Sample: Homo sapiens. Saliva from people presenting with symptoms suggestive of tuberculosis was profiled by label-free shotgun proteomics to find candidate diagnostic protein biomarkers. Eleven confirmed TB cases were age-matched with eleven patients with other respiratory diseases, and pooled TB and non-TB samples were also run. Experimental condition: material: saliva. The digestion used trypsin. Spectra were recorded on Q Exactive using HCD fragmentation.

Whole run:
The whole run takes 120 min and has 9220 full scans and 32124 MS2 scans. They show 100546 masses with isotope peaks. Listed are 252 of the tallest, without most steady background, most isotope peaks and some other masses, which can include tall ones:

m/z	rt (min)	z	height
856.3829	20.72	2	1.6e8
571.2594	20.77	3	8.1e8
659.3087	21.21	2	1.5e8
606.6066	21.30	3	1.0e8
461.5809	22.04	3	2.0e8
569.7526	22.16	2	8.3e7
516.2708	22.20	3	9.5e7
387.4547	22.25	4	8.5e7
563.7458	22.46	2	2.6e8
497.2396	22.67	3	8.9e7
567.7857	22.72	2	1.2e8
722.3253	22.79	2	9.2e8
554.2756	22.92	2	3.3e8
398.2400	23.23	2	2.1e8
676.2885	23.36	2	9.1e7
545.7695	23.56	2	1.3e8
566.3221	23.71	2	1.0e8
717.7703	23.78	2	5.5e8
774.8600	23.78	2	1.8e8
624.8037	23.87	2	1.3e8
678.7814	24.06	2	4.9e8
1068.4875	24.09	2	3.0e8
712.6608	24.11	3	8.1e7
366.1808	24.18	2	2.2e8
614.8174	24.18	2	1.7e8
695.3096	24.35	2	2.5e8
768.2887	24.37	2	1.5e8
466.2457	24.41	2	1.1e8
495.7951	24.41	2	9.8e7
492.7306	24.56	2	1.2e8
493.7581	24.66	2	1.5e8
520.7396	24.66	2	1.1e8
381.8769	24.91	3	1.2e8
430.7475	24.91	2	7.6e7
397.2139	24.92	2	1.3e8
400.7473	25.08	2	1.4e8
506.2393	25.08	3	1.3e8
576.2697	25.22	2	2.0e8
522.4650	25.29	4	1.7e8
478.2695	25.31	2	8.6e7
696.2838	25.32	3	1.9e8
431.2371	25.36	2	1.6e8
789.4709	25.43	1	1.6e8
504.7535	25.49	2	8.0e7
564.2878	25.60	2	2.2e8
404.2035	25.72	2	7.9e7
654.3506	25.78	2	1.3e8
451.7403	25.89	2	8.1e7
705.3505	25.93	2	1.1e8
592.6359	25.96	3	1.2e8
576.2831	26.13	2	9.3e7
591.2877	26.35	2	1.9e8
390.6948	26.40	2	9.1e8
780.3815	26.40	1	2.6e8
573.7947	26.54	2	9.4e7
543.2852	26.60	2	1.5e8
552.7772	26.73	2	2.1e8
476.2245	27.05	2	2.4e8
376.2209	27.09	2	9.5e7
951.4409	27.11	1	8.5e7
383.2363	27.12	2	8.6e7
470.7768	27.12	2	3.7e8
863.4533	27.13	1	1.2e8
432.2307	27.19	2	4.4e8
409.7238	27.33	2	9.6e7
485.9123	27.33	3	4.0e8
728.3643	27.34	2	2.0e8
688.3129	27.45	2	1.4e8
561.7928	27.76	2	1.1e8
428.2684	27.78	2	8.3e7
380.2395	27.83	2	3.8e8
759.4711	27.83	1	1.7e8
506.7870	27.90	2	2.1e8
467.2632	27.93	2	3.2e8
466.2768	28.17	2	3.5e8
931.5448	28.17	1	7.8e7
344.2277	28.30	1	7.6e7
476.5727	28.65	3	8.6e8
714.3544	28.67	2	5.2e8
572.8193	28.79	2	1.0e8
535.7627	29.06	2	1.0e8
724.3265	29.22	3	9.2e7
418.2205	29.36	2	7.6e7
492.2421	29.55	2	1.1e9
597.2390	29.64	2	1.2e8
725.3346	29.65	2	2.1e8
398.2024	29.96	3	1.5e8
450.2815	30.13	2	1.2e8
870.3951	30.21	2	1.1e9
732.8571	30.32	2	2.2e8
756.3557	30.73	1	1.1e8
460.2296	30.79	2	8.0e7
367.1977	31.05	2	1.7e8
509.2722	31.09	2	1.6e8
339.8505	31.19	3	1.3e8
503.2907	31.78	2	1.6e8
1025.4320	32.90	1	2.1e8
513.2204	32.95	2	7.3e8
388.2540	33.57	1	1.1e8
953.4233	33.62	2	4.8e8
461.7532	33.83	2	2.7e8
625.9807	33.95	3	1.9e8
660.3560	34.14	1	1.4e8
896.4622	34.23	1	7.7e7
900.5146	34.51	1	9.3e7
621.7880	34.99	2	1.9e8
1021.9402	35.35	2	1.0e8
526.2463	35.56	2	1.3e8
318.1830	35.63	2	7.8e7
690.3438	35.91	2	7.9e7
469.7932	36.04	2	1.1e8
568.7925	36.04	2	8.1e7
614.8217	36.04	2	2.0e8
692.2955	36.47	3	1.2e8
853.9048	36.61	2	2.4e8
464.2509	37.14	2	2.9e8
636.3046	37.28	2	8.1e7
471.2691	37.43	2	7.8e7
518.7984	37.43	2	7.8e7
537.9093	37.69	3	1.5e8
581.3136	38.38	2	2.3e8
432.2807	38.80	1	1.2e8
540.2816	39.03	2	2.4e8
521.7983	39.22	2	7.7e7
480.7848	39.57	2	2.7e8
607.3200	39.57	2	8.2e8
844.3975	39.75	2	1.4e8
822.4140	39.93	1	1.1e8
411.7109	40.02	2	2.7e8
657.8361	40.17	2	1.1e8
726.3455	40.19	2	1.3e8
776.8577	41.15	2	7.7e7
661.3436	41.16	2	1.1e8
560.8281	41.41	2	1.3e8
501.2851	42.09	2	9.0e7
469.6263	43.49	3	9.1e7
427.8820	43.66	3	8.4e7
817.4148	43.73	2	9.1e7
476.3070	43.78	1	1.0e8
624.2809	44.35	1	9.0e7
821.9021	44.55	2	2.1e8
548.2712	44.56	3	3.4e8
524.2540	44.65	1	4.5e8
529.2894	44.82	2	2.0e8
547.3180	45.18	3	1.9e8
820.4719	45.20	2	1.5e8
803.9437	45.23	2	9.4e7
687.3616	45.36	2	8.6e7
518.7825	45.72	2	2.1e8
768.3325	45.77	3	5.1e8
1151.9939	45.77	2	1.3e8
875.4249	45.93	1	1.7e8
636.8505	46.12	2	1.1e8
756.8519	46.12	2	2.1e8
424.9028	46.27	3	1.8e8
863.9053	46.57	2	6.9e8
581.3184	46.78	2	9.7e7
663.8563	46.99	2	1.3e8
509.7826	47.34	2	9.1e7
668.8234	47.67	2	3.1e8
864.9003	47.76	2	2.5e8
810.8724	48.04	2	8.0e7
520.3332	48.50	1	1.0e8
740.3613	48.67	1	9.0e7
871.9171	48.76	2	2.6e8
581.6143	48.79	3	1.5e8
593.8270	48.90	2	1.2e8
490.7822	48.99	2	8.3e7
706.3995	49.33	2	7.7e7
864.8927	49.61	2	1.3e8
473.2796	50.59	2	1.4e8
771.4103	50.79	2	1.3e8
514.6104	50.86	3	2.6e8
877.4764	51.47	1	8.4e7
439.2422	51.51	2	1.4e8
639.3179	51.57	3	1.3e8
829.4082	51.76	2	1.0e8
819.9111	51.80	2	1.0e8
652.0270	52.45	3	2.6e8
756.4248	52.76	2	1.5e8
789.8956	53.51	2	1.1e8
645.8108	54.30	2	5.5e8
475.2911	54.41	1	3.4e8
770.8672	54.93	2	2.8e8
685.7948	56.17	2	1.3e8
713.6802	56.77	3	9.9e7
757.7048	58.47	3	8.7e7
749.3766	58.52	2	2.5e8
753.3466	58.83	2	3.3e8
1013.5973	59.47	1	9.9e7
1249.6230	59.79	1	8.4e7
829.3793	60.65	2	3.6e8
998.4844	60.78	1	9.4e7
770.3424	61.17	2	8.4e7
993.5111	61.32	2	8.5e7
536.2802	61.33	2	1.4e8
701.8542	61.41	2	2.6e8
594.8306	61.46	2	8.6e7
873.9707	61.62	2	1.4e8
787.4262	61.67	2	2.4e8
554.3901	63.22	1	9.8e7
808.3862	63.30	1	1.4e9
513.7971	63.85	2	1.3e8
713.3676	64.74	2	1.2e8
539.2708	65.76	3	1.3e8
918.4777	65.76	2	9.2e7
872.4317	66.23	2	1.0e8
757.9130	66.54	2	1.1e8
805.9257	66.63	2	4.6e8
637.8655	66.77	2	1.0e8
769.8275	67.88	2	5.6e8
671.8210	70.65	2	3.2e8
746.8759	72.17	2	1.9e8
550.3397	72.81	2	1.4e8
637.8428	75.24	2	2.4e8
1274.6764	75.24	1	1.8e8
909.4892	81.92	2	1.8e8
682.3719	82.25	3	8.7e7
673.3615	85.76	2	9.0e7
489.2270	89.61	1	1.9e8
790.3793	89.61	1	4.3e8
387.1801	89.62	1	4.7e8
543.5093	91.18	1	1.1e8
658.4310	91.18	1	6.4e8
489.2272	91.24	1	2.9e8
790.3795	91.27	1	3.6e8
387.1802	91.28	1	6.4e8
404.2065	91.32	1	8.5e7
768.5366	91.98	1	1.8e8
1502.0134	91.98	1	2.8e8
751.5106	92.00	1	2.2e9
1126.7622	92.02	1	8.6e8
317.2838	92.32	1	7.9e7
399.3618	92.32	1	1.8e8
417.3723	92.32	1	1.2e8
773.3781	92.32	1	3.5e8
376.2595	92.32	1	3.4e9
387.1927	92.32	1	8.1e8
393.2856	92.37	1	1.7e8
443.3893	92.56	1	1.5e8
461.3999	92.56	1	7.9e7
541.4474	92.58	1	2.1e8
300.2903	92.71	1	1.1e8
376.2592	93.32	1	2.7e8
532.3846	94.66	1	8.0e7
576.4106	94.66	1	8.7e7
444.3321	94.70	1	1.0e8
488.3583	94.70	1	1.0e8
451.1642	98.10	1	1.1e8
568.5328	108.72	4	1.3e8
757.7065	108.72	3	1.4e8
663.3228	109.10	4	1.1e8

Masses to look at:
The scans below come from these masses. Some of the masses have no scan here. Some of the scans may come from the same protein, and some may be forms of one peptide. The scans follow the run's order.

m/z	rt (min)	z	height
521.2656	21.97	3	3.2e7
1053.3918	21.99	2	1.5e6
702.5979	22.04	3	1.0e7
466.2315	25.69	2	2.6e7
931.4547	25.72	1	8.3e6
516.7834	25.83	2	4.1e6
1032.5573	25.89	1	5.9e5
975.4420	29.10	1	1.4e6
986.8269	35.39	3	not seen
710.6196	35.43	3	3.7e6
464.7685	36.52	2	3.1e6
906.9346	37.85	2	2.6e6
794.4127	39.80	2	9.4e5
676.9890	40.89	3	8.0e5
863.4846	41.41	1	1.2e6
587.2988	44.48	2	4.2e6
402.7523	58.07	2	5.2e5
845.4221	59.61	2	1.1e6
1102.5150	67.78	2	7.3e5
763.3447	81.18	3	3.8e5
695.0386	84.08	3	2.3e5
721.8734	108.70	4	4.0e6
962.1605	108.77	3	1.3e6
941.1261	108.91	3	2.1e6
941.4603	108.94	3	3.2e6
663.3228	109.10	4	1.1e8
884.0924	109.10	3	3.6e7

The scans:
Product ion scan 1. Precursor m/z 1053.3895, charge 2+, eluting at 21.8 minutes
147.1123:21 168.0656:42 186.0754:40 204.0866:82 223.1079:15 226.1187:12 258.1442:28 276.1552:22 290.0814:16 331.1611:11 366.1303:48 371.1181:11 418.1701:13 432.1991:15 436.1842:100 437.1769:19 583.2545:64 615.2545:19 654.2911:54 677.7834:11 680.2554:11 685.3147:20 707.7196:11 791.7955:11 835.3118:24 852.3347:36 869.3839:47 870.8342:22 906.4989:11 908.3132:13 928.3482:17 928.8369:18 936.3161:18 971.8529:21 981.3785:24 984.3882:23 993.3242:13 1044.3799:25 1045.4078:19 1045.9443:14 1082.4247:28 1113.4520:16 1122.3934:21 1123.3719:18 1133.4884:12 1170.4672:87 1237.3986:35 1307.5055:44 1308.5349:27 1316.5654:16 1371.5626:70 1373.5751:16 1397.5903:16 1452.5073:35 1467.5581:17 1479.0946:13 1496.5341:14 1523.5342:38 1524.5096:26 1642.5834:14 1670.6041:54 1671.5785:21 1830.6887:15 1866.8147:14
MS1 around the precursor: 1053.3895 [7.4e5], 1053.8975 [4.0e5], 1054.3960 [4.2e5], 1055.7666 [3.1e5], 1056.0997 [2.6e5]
Best candidate: YSDASDC(cam)HGEDSQAFC(cam)EK
Estimated confidence: firm
From: Alpha-2-macroglobulin (A2M, P01023)
Explained peaks:
436.1842  y3
1170.4672  y10
583.2545  y4
654.2911  y5
1670.6041  b15
366.1303  b3
869.3839  y7
1523.5342  b14
1237.3986  b11
1452.5073  b13
258.1442  y2-H2O
1044.3799  precursor-H2O 2+
835.3118  y14 2+
276.1552  y2
870.8342  y15 2+
147.1123  y1
1122.3934  b10
971.8529  y17 2+
936.3161  b8
1467.5581  y12
928.3482  y16 2+
1113.4520  y9
290.0814  int(C(cam)E)
223.1079  a2
993.3242  b9
418.1701  y3-H2O
791.7955  y13 2+

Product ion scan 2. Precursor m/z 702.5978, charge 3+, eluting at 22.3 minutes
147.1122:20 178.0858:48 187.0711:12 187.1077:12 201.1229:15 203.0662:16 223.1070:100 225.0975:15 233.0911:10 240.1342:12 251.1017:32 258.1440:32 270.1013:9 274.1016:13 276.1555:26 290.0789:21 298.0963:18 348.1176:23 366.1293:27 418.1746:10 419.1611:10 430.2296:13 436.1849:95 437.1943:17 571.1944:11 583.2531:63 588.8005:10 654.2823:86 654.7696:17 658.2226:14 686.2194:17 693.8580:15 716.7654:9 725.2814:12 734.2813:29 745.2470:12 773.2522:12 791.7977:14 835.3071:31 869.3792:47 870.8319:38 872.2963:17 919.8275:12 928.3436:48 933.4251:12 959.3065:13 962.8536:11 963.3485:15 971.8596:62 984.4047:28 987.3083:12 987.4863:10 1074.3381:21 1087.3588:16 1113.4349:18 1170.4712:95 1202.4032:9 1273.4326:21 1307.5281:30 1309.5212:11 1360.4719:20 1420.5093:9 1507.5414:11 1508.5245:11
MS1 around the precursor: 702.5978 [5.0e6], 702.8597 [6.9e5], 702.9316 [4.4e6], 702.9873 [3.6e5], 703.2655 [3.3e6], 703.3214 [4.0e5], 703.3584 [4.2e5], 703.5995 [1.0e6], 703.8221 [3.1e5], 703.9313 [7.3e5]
The same neutral mass as scan 1, at another charge and at about the same time. Recurring here: scan 1's y4, y7, y10, y13 2+, y14 2+, y15 2+, y16 2+ and y17 2+.
Best candidate: YSDASDC(cam)HGEDSQAFC(cam)EK
Estimated confidence: firm
From: Alpha-2-macroglobulin (A2M, P01023)
Explained peaks:
223.1070  a2
1170.4712  y10
436.1849  y3
583.2531  y4
971.8596  y17 2+
928.3436  y16 2+
869.3792  y7
870.8319  y15 2+
258.1440  y2-H2O
251.1017  b2
835.3071  y14 2+
1307.5281  y11
734.2813  y12 2+
984.4047  y8
366.1293  b3
276.1555  y2
348.1176  b3-H2O
290.0789  int(C(cam)E)
147.1122  y1
298.0963  int(C(cam)H)
203.0662  int(SD)
963.3485  y17-NH3 2+
791.7977  y13 2+
274.1016  int(SDA)
919.8275  y16-NH3 2+
187.0711  int(DA)
725.2814  y12-H2O 2+
962.8536  y17-H2O 2+
418.1746  y3-H2O
233.0911  b2-H2O
270.1013  int(C(cam)H-CO)

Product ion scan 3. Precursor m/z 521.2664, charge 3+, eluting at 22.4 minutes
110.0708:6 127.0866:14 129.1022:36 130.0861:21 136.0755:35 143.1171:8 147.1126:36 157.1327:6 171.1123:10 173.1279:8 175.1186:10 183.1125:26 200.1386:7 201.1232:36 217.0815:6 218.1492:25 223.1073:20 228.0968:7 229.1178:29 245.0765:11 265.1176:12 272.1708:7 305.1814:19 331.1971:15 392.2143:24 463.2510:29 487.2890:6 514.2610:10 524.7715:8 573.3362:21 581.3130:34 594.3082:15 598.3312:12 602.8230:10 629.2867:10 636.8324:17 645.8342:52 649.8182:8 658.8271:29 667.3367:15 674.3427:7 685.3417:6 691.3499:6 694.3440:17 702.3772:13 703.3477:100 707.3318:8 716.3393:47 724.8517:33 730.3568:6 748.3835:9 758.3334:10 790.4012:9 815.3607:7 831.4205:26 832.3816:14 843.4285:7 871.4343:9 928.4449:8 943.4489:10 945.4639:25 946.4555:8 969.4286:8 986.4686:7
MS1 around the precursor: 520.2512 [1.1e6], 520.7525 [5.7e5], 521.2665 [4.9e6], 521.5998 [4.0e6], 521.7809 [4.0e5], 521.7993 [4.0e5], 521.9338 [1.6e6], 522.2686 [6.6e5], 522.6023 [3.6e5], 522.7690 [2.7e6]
Best candidate: LDELRDEGK(carb)ASSAK
Estimated confidence: fair
Other contenders: (carb)-LDELRDEGKASSAK [speculative]
From: Albumin (ALB, P02768)
Explained peaks (first sequence):
716.3393  y13-NH3 2+
129.1022  y1-H2O
147.1126  y1
201.1232  a2
724.8517  y13 2+
658.8271  y12-NH3 2+
463.2510  y5
229.1178  b2
218.1492  y2
392.2143  y4
130.0861  y1-NH3
305.1814  y3
594.3082  y11-NH3 2+
667.3367  y12 2+
514.2610  int(DELR)
602.8230  y11 2+
928.4449  b8
200.1386  y2-H2O
674.3427  y7-NH3

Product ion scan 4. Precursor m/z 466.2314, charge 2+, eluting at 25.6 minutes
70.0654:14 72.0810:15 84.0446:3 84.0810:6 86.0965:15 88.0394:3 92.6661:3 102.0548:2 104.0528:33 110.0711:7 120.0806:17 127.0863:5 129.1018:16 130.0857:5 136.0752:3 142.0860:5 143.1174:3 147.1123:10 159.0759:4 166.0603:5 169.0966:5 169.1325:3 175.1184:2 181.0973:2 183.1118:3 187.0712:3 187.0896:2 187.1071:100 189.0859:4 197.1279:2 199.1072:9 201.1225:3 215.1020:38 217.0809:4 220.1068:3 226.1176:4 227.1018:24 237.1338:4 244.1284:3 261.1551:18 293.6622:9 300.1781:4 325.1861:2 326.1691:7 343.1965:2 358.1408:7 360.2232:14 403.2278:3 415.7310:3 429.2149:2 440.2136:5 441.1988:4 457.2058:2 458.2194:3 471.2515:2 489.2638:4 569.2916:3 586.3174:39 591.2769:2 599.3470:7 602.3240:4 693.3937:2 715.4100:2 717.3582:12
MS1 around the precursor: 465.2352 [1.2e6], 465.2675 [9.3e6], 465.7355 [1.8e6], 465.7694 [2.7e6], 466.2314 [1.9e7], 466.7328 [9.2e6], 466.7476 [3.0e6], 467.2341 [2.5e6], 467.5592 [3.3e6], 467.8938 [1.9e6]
Best candidate: DVMPEVNK
Estimated confidence: firm
From: Glucose-6-phosphate isomerase (GPI, P06744)
Explained peaks:
187.1071  a2
586.3174  y5
215.1020  b2
104.0528  M immonium
227.1018  int(PE)
261.1551  y2
129.1018  y1-H2O
72.0810  V immonium
360.2232  y3
70.0654  P immonium
717.3582  y6
147.1123  y1
199.1072  int(PE-CO)
293.6622  y5 2+
326.1691  int(PEV)
358.1408  int(MPE)
84.0810  K-NH3 immonium
440.2136  int(PEVN)
130.0857  y1-NH3
489.2638  y4
244.1284  y2-NH3
569.2916  y5-NH3
88.0394  a1
84.0446  E-H2O immonium
102.0548  E immonium
471.2515  y4-H2O
343.1965  y3-NH3

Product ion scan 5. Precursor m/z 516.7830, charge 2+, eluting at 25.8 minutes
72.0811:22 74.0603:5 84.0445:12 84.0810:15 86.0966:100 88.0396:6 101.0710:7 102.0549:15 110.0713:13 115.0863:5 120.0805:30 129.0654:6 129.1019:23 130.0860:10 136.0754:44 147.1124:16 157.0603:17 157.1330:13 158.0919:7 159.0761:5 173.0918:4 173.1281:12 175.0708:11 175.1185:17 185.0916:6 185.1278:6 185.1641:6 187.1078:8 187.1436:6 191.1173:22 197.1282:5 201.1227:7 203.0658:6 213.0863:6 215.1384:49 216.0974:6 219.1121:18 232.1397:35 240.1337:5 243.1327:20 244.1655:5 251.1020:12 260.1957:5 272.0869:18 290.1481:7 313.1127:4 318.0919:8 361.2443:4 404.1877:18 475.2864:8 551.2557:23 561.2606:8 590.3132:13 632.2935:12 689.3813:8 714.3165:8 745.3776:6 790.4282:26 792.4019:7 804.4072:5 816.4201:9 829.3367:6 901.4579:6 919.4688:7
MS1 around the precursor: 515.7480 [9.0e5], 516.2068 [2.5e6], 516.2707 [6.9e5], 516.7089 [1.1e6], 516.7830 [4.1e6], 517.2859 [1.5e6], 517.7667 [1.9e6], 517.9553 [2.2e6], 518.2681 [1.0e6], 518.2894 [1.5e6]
Best candidate: LETVDNTLK
Estimated confidence: firm
From: BPI fold-containing family A member 2 (BPIFA2, Q96DR5)
Explained peaks:
86.0966  L/I immonium
215.1384  a2
790.4282  y7
129.1019  y1-H2O
72.0811  V immonium
243.1327  b2
147.1124  y1
84.0810  K-NH3 immonium
102.0549  E immonium
590.3132  y5
84.0445  E-H2O immonium
130.0860  y1-NH3
689.3813  y6
475.2864  y4
919.4688  y8
901.4579  y8-H2O
88.0396  D immonium
260.1957  y2
74.0603  T immonium
361.2443  y3

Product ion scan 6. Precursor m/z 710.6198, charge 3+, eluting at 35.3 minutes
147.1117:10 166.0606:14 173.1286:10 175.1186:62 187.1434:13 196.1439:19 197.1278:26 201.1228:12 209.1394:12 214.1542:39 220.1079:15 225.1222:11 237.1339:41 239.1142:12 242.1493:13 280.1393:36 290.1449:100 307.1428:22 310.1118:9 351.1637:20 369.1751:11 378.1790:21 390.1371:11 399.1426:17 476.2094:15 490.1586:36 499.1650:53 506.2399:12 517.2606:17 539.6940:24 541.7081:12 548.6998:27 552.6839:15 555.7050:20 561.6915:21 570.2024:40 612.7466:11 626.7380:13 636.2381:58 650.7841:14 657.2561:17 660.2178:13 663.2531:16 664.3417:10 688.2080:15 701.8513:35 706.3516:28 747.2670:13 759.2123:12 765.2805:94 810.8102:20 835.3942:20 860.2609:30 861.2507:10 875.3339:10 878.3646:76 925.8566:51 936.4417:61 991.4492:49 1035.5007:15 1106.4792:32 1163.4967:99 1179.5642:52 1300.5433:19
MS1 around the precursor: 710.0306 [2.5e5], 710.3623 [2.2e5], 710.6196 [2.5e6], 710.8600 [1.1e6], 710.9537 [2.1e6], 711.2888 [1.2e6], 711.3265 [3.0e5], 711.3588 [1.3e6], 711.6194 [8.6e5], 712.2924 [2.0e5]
Best candidate: (carb)-VHTEC(cam)C(cam)HGDLLEC(cam)ADDR
Estimated confidence: good
From: Albumin (ALB, P02768)
Explained peaks:
290.1449  y2
1163.4967  y10
765.2805  y6
878.3646  y7
175.1186  y1
636.2381  y5
925.8566  y15 2+
991.4492  y8
570.2024  b9 2+
280.1393  b2
1106.4792  y9
810.8102  y13 2+
476.2094  y4
650.7841  y11 2+
747.2670  y6-H2O
626.7380  b10 2+
239.1142  int(HT)
875.3339  y14 2+
310.1118  y5-NH3 2+

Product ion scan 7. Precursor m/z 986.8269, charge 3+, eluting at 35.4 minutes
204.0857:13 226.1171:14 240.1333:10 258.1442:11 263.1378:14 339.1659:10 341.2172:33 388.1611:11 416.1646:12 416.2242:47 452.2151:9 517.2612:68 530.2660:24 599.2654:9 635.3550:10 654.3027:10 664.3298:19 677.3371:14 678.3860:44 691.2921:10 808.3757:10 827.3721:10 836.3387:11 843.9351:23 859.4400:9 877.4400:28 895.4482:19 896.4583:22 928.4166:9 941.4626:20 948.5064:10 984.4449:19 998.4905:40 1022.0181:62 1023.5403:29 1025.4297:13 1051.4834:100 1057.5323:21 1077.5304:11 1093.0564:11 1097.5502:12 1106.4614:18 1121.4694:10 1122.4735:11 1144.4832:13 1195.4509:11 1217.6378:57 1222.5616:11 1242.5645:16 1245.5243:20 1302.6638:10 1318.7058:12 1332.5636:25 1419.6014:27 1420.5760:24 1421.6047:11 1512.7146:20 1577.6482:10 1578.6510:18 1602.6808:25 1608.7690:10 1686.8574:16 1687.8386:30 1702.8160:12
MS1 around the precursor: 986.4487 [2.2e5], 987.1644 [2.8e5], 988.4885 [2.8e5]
Best candidate: SVATEERAAPSTAPAEATPPKPGEAEAPPK via the M+1 peak
Estimated confidence: good
From: BAG family molecular chaperone regulator 3 (BAG3, O95817)
Explained peaks:
1022.0181  y21 2+
1217.6378  y12
341.2172  y3
1023.5403  y10
877.4400  y9-H2O
843.9351  y17 2+
896.4583  y9 iso1
1057.5323  y22 2+
895.4482  y9
1686.8574  y17
1318.7058  y13
258.1442  b3
1093.0564  y23 2+
240.1333  b3-H2O
599.2654  b6-H2O

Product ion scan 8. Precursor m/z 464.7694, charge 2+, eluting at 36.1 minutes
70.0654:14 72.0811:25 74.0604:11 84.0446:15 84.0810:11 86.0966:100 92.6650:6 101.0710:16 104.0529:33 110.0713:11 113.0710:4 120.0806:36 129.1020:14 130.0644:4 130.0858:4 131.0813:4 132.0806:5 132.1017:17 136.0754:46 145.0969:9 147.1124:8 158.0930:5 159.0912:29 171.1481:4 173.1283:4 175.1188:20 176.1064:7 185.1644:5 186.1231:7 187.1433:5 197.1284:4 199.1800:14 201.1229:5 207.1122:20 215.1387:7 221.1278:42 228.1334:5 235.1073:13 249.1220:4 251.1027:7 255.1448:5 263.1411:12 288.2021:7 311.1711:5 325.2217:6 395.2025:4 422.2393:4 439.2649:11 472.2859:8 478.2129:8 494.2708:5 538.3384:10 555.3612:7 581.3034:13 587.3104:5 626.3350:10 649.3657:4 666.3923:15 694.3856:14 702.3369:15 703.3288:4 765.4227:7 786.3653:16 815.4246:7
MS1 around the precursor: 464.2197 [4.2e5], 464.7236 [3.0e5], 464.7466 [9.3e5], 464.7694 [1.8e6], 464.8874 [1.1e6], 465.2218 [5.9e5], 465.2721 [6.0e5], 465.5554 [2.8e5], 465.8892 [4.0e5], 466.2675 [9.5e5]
Best candidate: KPVNVQML
Estimated confidence: fair
From: Protein-glutamine gamma-glutamyltransferase E (TGM3, Q08188), if the peptide is right
Explained peaks:
86.0966  L/I immonium
104.0529  M immonium
72.0811  V immonium
132.1017  y1
101.0710  Q immonium
84.0446  Q-NH3 immonium
666.3923  b6
70.0654  P immonium
263.1411  y2
439.2649  b4
84.0810  K-NH3 immonium
538.3384  b5
325.2217  b3
311.1711  int(PVN)
422.2393  b4-NH3
649.3657  b6-NH3

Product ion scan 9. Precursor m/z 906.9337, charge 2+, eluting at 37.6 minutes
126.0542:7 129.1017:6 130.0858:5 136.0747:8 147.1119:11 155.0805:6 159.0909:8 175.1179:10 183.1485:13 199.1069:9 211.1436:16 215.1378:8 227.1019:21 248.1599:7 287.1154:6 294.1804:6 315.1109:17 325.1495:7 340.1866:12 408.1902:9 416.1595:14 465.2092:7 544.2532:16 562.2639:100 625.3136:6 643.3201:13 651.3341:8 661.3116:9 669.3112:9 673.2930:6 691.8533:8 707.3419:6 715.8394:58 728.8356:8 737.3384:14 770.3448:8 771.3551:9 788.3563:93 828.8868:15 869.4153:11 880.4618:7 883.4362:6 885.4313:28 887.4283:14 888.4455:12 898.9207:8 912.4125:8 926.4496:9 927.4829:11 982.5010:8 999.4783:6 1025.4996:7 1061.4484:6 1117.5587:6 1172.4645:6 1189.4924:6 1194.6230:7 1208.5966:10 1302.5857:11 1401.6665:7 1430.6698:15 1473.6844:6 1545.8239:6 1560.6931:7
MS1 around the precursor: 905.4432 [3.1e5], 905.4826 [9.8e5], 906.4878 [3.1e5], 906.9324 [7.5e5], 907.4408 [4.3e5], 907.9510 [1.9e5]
Best candidate: IPEPGC(cam)TK(carb)VPEPGC(cam)TK
Estimated confidence: tentative
Other contenders: (carb)-IPEPGC(cam)TKVPEPGC(cam)TK [speculative]
From: Small proline-rich protein 3 (SPRR3, Q9UBC9)
Explained peaks (first sequence):
562.2639  y5
788.3563  y7
227.1019  int(PE)
315.1109  int(PGC(cam))
544.2532  y5-H2O
211.1436  b2
887.4283  y8
416.1595  int(PGC(cam)T)
737.3384  y13 2+
183.1485  a2
340.1866  b3
869.4153  y8-H2O
1302.5857  y11-NH3
147.1119  y1
408.1902  y3
199.1069  int(PE-CO)
926.4496  b8
728.8356  y13-NH3 2+
770.3448  y7-H2O
1025.4996  b9
465.2092  y4
248.1599  y2
1473.6844  y13
129.1017  y1-H2O
673.2930  y6-H2O
155.0805  int(PG)
130.0858  y1-NH3

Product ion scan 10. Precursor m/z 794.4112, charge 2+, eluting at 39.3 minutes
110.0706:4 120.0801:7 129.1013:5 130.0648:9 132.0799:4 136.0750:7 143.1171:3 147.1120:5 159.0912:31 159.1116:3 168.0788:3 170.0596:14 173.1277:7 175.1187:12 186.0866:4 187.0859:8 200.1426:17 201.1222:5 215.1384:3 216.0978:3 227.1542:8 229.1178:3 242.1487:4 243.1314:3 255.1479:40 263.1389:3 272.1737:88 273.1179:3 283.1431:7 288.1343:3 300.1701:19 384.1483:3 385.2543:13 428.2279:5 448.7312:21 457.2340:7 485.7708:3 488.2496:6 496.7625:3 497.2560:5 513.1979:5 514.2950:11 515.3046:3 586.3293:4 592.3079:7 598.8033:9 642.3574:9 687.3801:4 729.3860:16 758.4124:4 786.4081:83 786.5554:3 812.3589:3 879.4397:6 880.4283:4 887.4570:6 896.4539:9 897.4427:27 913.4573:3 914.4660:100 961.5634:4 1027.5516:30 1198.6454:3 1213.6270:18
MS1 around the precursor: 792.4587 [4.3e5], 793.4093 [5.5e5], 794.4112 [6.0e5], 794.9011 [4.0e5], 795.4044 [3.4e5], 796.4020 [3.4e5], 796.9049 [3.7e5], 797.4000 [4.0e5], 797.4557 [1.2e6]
Best candidate: NLRMSVEADINGLR
Estimated confidence: tentative
From: Keratin, type I cytoskeletal 14 (KRT14, P02533) (or a close relative), a common contaminant, if the peptide is right
Explained peaks:
200.1426  a2
175.1187  y1
887.4570  y8
497.2560  b4-H2O
687.3801  y6
758.4124  y7

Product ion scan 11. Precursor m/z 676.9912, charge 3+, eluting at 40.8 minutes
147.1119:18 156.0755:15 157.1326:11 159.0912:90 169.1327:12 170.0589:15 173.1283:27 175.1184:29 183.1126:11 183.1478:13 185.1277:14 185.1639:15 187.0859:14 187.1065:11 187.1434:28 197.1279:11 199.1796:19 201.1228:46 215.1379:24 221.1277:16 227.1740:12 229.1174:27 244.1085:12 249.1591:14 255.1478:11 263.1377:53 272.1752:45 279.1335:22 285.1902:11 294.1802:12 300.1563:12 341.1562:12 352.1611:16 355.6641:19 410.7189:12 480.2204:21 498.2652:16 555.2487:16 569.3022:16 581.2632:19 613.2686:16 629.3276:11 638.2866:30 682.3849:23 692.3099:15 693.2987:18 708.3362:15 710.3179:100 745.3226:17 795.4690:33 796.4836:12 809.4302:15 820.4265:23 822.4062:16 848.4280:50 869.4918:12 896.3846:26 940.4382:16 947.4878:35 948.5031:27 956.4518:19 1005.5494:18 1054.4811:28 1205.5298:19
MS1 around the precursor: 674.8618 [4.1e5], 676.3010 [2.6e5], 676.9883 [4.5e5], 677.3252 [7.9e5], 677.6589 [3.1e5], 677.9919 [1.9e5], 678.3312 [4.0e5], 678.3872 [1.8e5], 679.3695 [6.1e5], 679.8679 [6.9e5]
Best candidate: VDHQTGPIVWGEPGTNGQH
Estimated confidence: firm
From: Glucose-6-phosphate isomerase (GPI, P06744)
Explained peaks:
710.3179  y7
159.0912  W immonium
848.4280  b8
947.4878  b9
638.2866  b6
896.3846  y9
820.4265  a8
480.2204  b4
355.6641  y7 2+
581.2632  b5
956.4518  y18-H2O 2+
693.2987  y7-NH3
613.2686  y6
555.2487  int(PGTNGQ)
352.1611  b3
692.3099  y7-H2O
156.0755  y1
341.1562  y3
187.1065  a2

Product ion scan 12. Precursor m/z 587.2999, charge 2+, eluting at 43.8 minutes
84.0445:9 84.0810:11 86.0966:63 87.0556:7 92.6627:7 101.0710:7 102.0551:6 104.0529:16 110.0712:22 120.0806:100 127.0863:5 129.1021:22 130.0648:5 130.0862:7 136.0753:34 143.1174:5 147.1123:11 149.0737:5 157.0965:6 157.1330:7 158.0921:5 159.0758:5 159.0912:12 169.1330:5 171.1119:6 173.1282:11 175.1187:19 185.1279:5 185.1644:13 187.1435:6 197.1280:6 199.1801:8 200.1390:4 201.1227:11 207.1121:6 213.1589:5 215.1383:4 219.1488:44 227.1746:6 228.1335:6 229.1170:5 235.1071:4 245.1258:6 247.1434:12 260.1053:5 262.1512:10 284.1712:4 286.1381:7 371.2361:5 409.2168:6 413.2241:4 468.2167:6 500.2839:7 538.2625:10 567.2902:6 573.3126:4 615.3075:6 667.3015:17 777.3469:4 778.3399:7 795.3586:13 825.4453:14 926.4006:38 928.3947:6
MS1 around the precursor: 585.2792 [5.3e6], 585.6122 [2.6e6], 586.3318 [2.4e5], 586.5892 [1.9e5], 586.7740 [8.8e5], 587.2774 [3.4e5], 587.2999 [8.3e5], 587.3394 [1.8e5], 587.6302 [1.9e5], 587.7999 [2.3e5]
Best candidate: FSNPLDEPVR
Estimated confidence: good
From: Protein-glutamine gamma-glutamyltransferase E (TGM3, Q08188)
Explained peaks:
120.0806  F immonium
86.0966  L/I immonium
175.1187  y1
825.4453  y7
84.0445  E-H2O immonium
87.0556  N immonium
500.2839  y4
102.0551  E immonium
615.3075  y5
207.1121  a2
158.0921  y1-NH3
371.2361  y3
235.1071  b2
413.2241  y7 2+

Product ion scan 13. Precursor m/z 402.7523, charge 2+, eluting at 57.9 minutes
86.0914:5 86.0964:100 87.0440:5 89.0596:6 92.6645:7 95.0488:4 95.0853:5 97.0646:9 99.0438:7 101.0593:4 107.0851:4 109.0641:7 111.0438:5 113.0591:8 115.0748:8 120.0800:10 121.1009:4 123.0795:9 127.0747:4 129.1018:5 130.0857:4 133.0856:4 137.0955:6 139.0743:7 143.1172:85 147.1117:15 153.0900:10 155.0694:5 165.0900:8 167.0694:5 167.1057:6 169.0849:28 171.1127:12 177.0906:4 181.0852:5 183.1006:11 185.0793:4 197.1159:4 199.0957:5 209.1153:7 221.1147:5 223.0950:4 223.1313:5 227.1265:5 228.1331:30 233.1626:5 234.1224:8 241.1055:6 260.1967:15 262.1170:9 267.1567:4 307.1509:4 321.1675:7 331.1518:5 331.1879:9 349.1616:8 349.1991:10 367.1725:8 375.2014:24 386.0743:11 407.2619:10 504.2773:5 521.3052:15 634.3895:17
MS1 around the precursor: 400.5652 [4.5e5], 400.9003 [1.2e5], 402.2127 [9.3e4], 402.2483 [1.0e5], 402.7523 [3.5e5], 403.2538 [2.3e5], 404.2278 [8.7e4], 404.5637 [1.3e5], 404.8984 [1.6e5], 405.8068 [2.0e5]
Best candidate: GLINFIK
Estimated confidence: firm
From: Glucose-6-phosphate isomerase (GPI, P06744)
Explained peaks:
86.0964  L/I immonium
143.1172  a2
228.1331  int(IN)
375.2014  int(INF)
634.3895  y5
147.1117  y1
260.1967  y2
521.3052  y4
171.1127  b2
120.0800  F immonium
407.2619  y3
262.1170  int(NF)
234.1224  int(NF-CO)
129.1018  y1-H2O
504.2773  y4-NH3
130.0857  y1-NH3

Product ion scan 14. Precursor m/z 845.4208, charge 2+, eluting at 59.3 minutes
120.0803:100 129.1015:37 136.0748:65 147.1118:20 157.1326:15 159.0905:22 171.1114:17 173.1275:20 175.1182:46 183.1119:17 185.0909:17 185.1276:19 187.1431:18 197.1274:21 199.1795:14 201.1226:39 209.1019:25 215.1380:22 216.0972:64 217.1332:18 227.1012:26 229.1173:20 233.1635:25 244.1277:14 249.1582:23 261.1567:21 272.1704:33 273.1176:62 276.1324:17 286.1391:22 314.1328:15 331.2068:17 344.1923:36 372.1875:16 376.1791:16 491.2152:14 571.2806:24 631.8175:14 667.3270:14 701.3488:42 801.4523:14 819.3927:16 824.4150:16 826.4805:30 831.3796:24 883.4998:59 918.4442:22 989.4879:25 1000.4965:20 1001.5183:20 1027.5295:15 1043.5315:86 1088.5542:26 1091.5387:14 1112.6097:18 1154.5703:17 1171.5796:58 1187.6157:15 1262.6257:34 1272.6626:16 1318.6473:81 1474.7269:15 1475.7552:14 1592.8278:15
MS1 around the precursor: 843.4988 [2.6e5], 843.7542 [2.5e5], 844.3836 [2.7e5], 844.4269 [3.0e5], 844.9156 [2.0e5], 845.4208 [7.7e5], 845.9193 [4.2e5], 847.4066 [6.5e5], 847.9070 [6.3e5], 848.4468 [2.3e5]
Best candidate: SQGVFQC(cam)GPAS(fo)VIGVR
Estimated confidence: good
From: Protein-glutamine gamma-glutamyltransferase E (TGM3, Q08188)
Explained peaks:
120.0803  F immonium
1043.5315  y10
1318.6473  y12
216.0972  b2
273.1176  b3
883.4998  y9
1171.5796  y11
175.1182  y1
344.1923  a4
826.4805  y8
286.1391  int(AS(fo)V)
1154.5703  y11-NH3
331.2068  y3
372.1875  b4
1474.7269  y14

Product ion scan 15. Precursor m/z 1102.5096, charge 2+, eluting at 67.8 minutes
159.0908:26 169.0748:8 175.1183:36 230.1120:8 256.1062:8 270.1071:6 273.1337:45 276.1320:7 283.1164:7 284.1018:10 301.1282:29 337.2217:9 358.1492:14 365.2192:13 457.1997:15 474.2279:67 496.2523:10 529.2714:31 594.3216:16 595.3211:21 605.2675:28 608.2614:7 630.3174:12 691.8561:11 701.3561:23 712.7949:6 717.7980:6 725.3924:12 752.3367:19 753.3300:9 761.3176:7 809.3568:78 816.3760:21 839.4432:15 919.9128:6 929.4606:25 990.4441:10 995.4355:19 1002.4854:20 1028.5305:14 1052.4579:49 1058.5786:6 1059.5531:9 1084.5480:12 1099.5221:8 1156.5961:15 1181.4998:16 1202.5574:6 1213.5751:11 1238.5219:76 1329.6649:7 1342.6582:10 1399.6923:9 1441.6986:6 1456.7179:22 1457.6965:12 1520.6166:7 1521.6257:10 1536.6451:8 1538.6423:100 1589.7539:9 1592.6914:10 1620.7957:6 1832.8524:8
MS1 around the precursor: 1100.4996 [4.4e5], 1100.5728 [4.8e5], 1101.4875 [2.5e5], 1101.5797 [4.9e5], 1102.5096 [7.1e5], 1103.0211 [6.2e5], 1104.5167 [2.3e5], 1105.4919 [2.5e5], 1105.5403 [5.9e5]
Best candidate: SDLGPS(fo)YGGWQVLDATPQER
Estimated confidence: tentative
Other contenders: S(fo)DLGPSYGGWQVLDATPQER [speculative]; (fo)-SDLGPSYGGWQVLDATPQER [speculative]
From: Protein-glutamine gamma-glutamyltransferase E (TGM3, Q08188)
Explained peaks (first sequence):
175.1183  y1
529.2714  y4
301.1282  int(GGW)
159.0908  W immonium
929.4606  y8
701.3561  y6
1456.7179  y13
816.3760  y7
1156.5961  y10
1028.5305  y9
630.3174  y5
1342.6582  y11
1399.6923  y12
270.1071  int(GPS(fo))

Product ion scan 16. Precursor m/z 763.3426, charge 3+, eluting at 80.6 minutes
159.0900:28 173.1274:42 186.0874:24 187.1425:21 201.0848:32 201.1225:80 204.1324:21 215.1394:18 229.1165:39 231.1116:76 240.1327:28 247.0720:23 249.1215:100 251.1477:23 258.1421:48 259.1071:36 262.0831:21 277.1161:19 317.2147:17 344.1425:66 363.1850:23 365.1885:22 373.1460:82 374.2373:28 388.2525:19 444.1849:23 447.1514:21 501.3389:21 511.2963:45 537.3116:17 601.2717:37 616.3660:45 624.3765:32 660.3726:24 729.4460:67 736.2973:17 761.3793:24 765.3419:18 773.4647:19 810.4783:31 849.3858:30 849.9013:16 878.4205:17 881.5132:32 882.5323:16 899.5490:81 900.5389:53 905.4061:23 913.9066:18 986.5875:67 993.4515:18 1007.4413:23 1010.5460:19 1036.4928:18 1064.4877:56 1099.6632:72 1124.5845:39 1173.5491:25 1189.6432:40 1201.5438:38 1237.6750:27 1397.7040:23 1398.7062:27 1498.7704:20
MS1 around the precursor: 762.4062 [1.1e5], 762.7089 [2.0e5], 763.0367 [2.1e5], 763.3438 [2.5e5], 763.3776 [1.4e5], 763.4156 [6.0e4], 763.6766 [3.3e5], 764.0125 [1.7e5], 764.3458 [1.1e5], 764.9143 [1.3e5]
Best candidate: EFNAETFTFHADIC(cam)T(fo)LSEK
Estimated confidence: good
From: Albumin (ALB, P02768)
Explained peaks:
249.1215  a2
373.1460  b3-H2O
1064.4877  y9
258.1421  y2-H2O
1201.5438  y10
601.2717  y10 2+
259.1071  b2-H2O
849.3858  y14 2+
444.1849  b4-H2O
363.1850  y3
905.4061  y15-NH3 2+
277.1161  b2
913.9066  y15 2+
765.3419  y6
993.4515  y8
878.4205  y7

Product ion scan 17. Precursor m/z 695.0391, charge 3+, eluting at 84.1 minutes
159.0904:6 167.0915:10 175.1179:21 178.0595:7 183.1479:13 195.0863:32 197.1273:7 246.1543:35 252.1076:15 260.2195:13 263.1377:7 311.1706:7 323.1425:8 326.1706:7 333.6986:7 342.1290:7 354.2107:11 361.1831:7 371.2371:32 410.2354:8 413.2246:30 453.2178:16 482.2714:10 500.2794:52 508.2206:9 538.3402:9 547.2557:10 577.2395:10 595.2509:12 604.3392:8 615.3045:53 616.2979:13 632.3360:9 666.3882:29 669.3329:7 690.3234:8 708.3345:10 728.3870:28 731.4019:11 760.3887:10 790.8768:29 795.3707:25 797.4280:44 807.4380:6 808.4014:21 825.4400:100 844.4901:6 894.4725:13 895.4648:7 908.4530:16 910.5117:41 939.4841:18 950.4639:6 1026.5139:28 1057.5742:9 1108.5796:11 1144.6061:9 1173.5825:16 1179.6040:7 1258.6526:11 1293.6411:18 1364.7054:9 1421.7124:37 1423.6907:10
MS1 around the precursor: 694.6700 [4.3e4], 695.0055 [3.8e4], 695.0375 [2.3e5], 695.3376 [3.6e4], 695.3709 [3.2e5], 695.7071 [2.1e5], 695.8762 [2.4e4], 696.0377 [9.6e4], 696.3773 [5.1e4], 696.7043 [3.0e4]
Relative to scan 12, this peptide measures about 909.51 Da heavier. Shared peaks include that scan's y1, y3, y4, y5, y7 and y7 2+. Shifted by that mass: scan 12's b2 to 1144.6061 (b10 here).
Best candidate: KPVNVQMLFSNPLDEPVR
Estimated confidence: firm
From: Protein-glutamine gamma-glutamyltransferase E (TGM3, Q08188)
Explained peaks:
825.4400  y7
615.3045  y5
500.2794  y4
797.4280  b7
910.5117  b8
371.2371  y3
413.2246  y7 2+
666.3882  b6
1026.5139  y9
728.3870  y6
175.1179  y1
939.4841  y8
1173.5825  y10
1258.6526  b11
354.2107  y3-NH3
482.2714  y4-H2O
1144.6061  b10
1057.5742  b9
410.2354  int(PVNV)
333.6986  b6 2+
342.1290  int(DEP)
311.1706  int(PVN)
669.3329  int(PVNVQM)
197.1273  int(PV)
326.1706  int(PLD)
807.4380  y7-H2O

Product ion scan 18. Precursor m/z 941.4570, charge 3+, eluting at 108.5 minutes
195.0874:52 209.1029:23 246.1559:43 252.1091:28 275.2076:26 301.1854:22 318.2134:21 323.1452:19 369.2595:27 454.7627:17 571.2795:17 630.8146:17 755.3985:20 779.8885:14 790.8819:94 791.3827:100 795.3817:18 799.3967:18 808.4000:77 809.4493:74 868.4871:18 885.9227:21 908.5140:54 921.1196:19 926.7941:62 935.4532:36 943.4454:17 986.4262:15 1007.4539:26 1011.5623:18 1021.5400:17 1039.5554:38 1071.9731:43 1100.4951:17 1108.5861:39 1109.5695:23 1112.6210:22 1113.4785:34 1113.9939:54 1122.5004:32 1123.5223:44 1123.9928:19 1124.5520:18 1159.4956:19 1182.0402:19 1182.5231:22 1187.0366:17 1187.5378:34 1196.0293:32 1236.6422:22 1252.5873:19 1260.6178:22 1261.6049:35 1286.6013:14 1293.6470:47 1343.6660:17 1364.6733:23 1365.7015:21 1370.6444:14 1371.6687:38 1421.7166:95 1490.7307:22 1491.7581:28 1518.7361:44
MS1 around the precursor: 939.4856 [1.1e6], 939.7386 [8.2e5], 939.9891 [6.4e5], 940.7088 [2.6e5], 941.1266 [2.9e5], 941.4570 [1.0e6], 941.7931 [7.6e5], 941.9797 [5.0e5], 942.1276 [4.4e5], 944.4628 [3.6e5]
Best candidate: LVRPEVDVM(ox)C(cam)T(fo)AFHDNEETFLKK
Estimated confidence: speculative
From: Albumin (ALB, P02768), if the peptide is right
Explained peaks:
809.4493  b7
908.5140  b8
935.4532  precursor-H2O 3+
369.2595  b3
1007.4539  y16 2+
275.2076  y2
1260.6178  y10
795.3817  y13-H2O 2+
630.8146  y10 2+
454.7627  b8 2+

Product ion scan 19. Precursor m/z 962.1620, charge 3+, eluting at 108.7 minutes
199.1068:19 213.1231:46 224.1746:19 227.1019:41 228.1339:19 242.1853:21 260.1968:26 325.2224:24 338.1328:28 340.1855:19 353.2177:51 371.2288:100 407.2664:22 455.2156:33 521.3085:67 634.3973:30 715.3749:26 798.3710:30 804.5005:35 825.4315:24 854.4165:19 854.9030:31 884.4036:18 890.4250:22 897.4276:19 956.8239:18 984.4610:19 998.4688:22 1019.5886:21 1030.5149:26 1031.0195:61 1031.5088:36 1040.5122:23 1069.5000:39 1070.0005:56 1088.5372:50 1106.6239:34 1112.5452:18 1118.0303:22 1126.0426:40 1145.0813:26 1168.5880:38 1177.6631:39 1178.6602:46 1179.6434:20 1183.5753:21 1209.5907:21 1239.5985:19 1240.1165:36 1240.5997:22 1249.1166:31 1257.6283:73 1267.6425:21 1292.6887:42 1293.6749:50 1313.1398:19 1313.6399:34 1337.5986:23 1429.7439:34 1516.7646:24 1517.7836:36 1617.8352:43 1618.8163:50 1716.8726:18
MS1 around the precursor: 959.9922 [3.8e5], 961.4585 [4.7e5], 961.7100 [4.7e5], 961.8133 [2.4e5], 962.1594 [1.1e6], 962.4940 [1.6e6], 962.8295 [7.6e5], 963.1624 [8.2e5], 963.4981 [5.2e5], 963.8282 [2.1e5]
Against scan 13, the neutral mass is about 2079.97 Da heavier. Shared peaks include that scan's y2, y3, y4 and y5.
Best candidate: KIEPELDGSAQVTSHDASTNGLINFIK
Estimated confidence: firm
From: Glucose-6-phosphate isomerase (GPI, P06744)
Explained peaks:
371.2288  b3
1257.6283  y24 2+
521.3085  y4
1031.0195  y20 2+ iso1
1070.0005  b21 2+ iso1
353.2177  b3-H2O
1178.6602  y11 iso1
1617.8352  y15
1292.6887  y12
227.1019  int(EP)
1126.0426  b22 2+
1177.6631  y11
1069.5000  b21 2+
1168.5880  b11
804.5005  y7
1429.7439  y13
1313.6399  y25-NH3 2+
1106.6239  y10
455.2156  int(PELD)
1249.1166  y24-NH3 2+
634.3973  y5
715.3749  y13 2+
260.1968  y2
1030.5149  y20 2+
1516.7646  y14
825.4315  b7
1040.5122  b10
407.2664  y3
242.1853  b2
1267.6425  b12
1019.5886  y9
854.4165  b16 2+
199.1068  int(EP-CO)
1239.5985  b24 2+
224.1746  b2-H2O
1313.1398  b25 2+
228.1339  int(QV)
340.1855  int(IEP)
1716.8726  y16

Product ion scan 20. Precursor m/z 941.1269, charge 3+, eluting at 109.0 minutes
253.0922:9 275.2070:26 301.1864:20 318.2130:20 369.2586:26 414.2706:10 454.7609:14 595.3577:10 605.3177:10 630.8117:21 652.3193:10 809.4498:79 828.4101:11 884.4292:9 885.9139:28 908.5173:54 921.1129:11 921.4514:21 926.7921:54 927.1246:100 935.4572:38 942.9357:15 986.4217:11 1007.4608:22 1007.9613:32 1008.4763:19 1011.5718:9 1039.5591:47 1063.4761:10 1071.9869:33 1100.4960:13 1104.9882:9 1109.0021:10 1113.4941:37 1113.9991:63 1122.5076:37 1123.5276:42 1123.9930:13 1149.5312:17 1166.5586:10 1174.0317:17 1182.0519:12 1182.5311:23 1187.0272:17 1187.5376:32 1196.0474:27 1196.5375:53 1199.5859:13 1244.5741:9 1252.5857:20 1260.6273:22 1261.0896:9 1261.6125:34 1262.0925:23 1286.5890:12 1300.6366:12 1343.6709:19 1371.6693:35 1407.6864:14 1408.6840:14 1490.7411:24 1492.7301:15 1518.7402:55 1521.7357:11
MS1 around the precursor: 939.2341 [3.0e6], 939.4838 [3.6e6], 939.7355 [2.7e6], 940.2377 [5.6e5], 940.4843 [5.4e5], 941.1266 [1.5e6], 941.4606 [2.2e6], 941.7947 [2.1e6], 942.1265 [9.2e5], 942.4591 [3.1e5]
Best candidate: LVRPEVDVMC(cam)TAFHDNEETFLK(carb)K
Estimated confidence: fair
Other contenders: LVRPEVDVMC(cam)TAFHDNEETFLKK(carb) [speculative]
From: Albumin (ALB, P02768)
Explained peaks (first sequence):
809.4498  b7
1113.9991  y18 2+
1518.7402  b13
908.5173  b8
1039.5591  b9
935.4572  precursor-NH3 3+
1113.4941  b19-H2O 2+
1122.5076  b19 2+
1371.6693  b12
1071.9869  b18 2+
1007.9613  b17 2+ iso1
1187.5376  b20-NH3 2+
885.9139  b15 2+
1196.0474  b20 2+
369.2586  b3
1490.7411  a13
1007.4608  b17 2+
1252.5857  b21 2+
318.2130  y2
301.1864  y2-NH3
1343.6709  a12
1187.0272  b20-H2O 2+
1149.5312  y9-NH3
942.9357  b16 2+
454.7609  b8 2+
1199.5859  b10
1300.6366  b11
1286.5890  y10-NH3
828.4101  b14 2+
1521.7357  y12
1166.5586  y9
1063.4761  b18-NH3 2+
595.3577  b5
652.3193  y10 2+
414.2706  y3-NH3
253.0922  int(HD)
1104.9882  y18-H2O 2+

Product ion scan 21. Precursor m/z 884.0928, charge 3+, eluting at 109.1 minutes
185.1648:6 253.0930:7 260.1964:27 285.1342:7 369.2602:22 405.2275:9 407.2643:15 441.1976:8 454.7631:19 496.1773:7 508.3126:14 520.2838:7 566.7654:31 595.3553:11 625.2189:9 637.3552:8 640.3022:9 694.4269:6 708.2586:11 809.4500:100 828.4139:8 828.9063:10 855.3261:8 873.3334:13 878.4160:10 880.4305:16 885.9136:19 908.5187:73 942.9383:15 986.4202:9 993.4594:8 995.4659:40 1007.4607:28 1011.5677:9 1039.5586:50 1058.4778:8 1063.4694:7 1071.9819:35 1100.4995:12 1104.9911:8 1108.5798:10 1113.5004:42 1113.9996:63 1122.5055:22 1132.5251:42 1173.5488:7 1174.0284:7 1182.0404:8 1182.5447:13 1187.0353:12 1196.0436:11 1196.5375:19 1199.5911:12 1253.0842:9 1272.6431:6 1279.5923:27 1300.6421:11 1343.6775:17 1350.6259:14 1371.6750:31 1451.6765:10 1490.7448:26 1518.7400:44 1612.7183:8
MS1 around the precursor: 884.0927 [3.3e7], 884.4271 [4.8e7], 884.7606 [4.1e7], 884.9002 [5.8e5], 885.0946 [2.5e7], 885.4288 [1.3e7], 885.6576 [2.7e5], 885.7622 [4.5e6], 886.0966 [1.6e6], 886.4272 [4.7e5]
Best candidate: LVRPEVDVMC(cam)TAFHDNEETFLK
Estimated confidence: firm
From: Albumin (ALB, P02768)
Explained peaks:
809.4500  b7
908.5187  b8
1113.9996  b19-NH3 2+
1039.5586  b9
1518.7400  b13
1132.5251  y9
1113.5004  b19-H2O 2+
995.4659  y8
1071.9819  b18 2+
1371.6750  b12
566.7654  y9 2+
1007.4607  b17 2+
260.1964  y2
1279.5923  y10
1490.7448  a13
1122.5055  b19 2+
369.2602  b3
454.7631  b8 2+
885.9136  b15 2+
1196.5375  b20 2+ iso1
1343.6775  a12
407.2643  y3
942.9383  b16 2+
1350.6259  y11
508.3126  y4
1199.5911  b10
1187.0353  b20-H2O 2+
1196.0436  b20 2+
595.3553  b5
1300.6421  b11
1451.6765  y12
878.4160  precursor-NH3 3+
405.2275  b7 2+
640.3022  y10 2+
1011.5677  a9
637.3552  y5
441.1976  int(PEVD)
1063.4694  b18-NH3 2+
285.1342  int(FH)
520.2838  b9 2+
253.0930  int(HD)
496.1773  int(HDNE)
185.1648  a2
694.4269  b6
1272.6431  a11

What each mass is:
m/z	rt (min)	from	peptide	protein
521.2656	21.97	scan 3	LDELRDEGK(carb)ASSAK (site uncertain)	ALB
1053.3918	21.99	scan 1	YSDASDC(cam)HGEDSQAFC(cam)EK	A2M
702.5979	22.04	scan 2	YSDASDC(cam)HGEDSQAFC(cam)EK	A2M
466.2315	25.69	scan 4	DVMPEVNK	GPI
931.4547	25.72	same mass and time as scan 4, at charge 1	DVMPEVNK	GPI
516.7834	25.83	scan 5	LETVDNTLK	BPIFA2
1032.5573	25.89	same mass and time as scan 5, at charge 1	LETVDNTLK	BPIFA2
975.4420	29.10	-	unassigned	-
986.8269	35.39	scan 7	SVATEERAAPSTAPAEATPPKPGEAEAPPK via the M+1 peak	BAG3
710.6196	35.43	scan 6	(carb)-VHTEC(cam)C(cam)HGDLLEC(cam)ADDR	ALB
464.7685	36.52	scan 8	KPVNVQML (uncertain)	TGM3, if the peptide is right
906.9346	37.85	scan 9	IPEPGC(cam)TK(carb)VPEPGC(cam)TK (site uncertain)	SPRR3
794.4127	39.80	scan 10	NLRMSVEADINGLR (only a guess)	KRT14 (or a close relative), a contaminant, if the peptide is right
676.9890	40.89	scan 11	VDHQTGPIVWGEPGTNGQH	GPI
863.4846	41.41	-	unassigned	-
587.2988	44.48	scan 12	FSNPLDEPVR	TGM3
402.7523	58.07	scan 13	GLINFIK	GPI
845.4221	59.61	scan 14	SQGVFQC(cam)GPAS(fo)VIGVR	TGM3
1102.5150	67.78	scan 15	SDLGPS(fo)YGGWQVLDATPQER (site uncertain)	TGM3
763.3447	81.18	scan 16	EFNAETFTFHADIC(cam)T(fo)LSEK	ALB
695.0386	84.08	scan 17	KPVNVQMLFSNPLDEPVR	TGM3
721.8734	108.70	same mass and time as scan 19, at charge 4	KIEPELDGSAQVTSHDASTNGLINFIK	GPI
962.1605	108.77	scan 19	KIEPELDGSAQVTSHDASTNGLINFIK	GPI
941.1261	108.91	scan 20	LVRPEVDVMC(cam)TAFHDNEETFLK(carb)K (site uncertain)	ALB
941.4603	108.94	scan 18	LVRPEVDVM(ox)C(cam)T(fo)AFHDNEETFLKK (only a guess)	ALB, if the peptide is right
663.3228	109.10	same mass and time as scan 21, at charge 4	LVRPEVDVMC(cam)TAFHDNEETFLK	ALB
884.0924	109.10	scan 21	LVRPEVDVMC(cam)TAFHDNEETFLK	ALB

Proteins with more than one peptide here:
- Scans 3, 6, 16, 20 and 21: 5 peptides of Albumin (ALB, P02768). These scans cover residues 139-161, 206-219, 265-281 and 525-543 of its 609 residues. Scan 18 may belong here too.
- Scans 4, 11, 13 and 19: 4 peptides of Glucose-6-phosphate isomerase (GPI, P06744). These scans cover residues 117-124, 371-389 and 524-550 of its 558 residues.
- Scans 12, 14, 15 and 17: 4 peptides of Protein-glutamine gamma-glutamyltransferase E (TGM3, Q08188). These scans cover residues 341-376 and 609-626 of its 693 residues. Scan 8 may belong here too.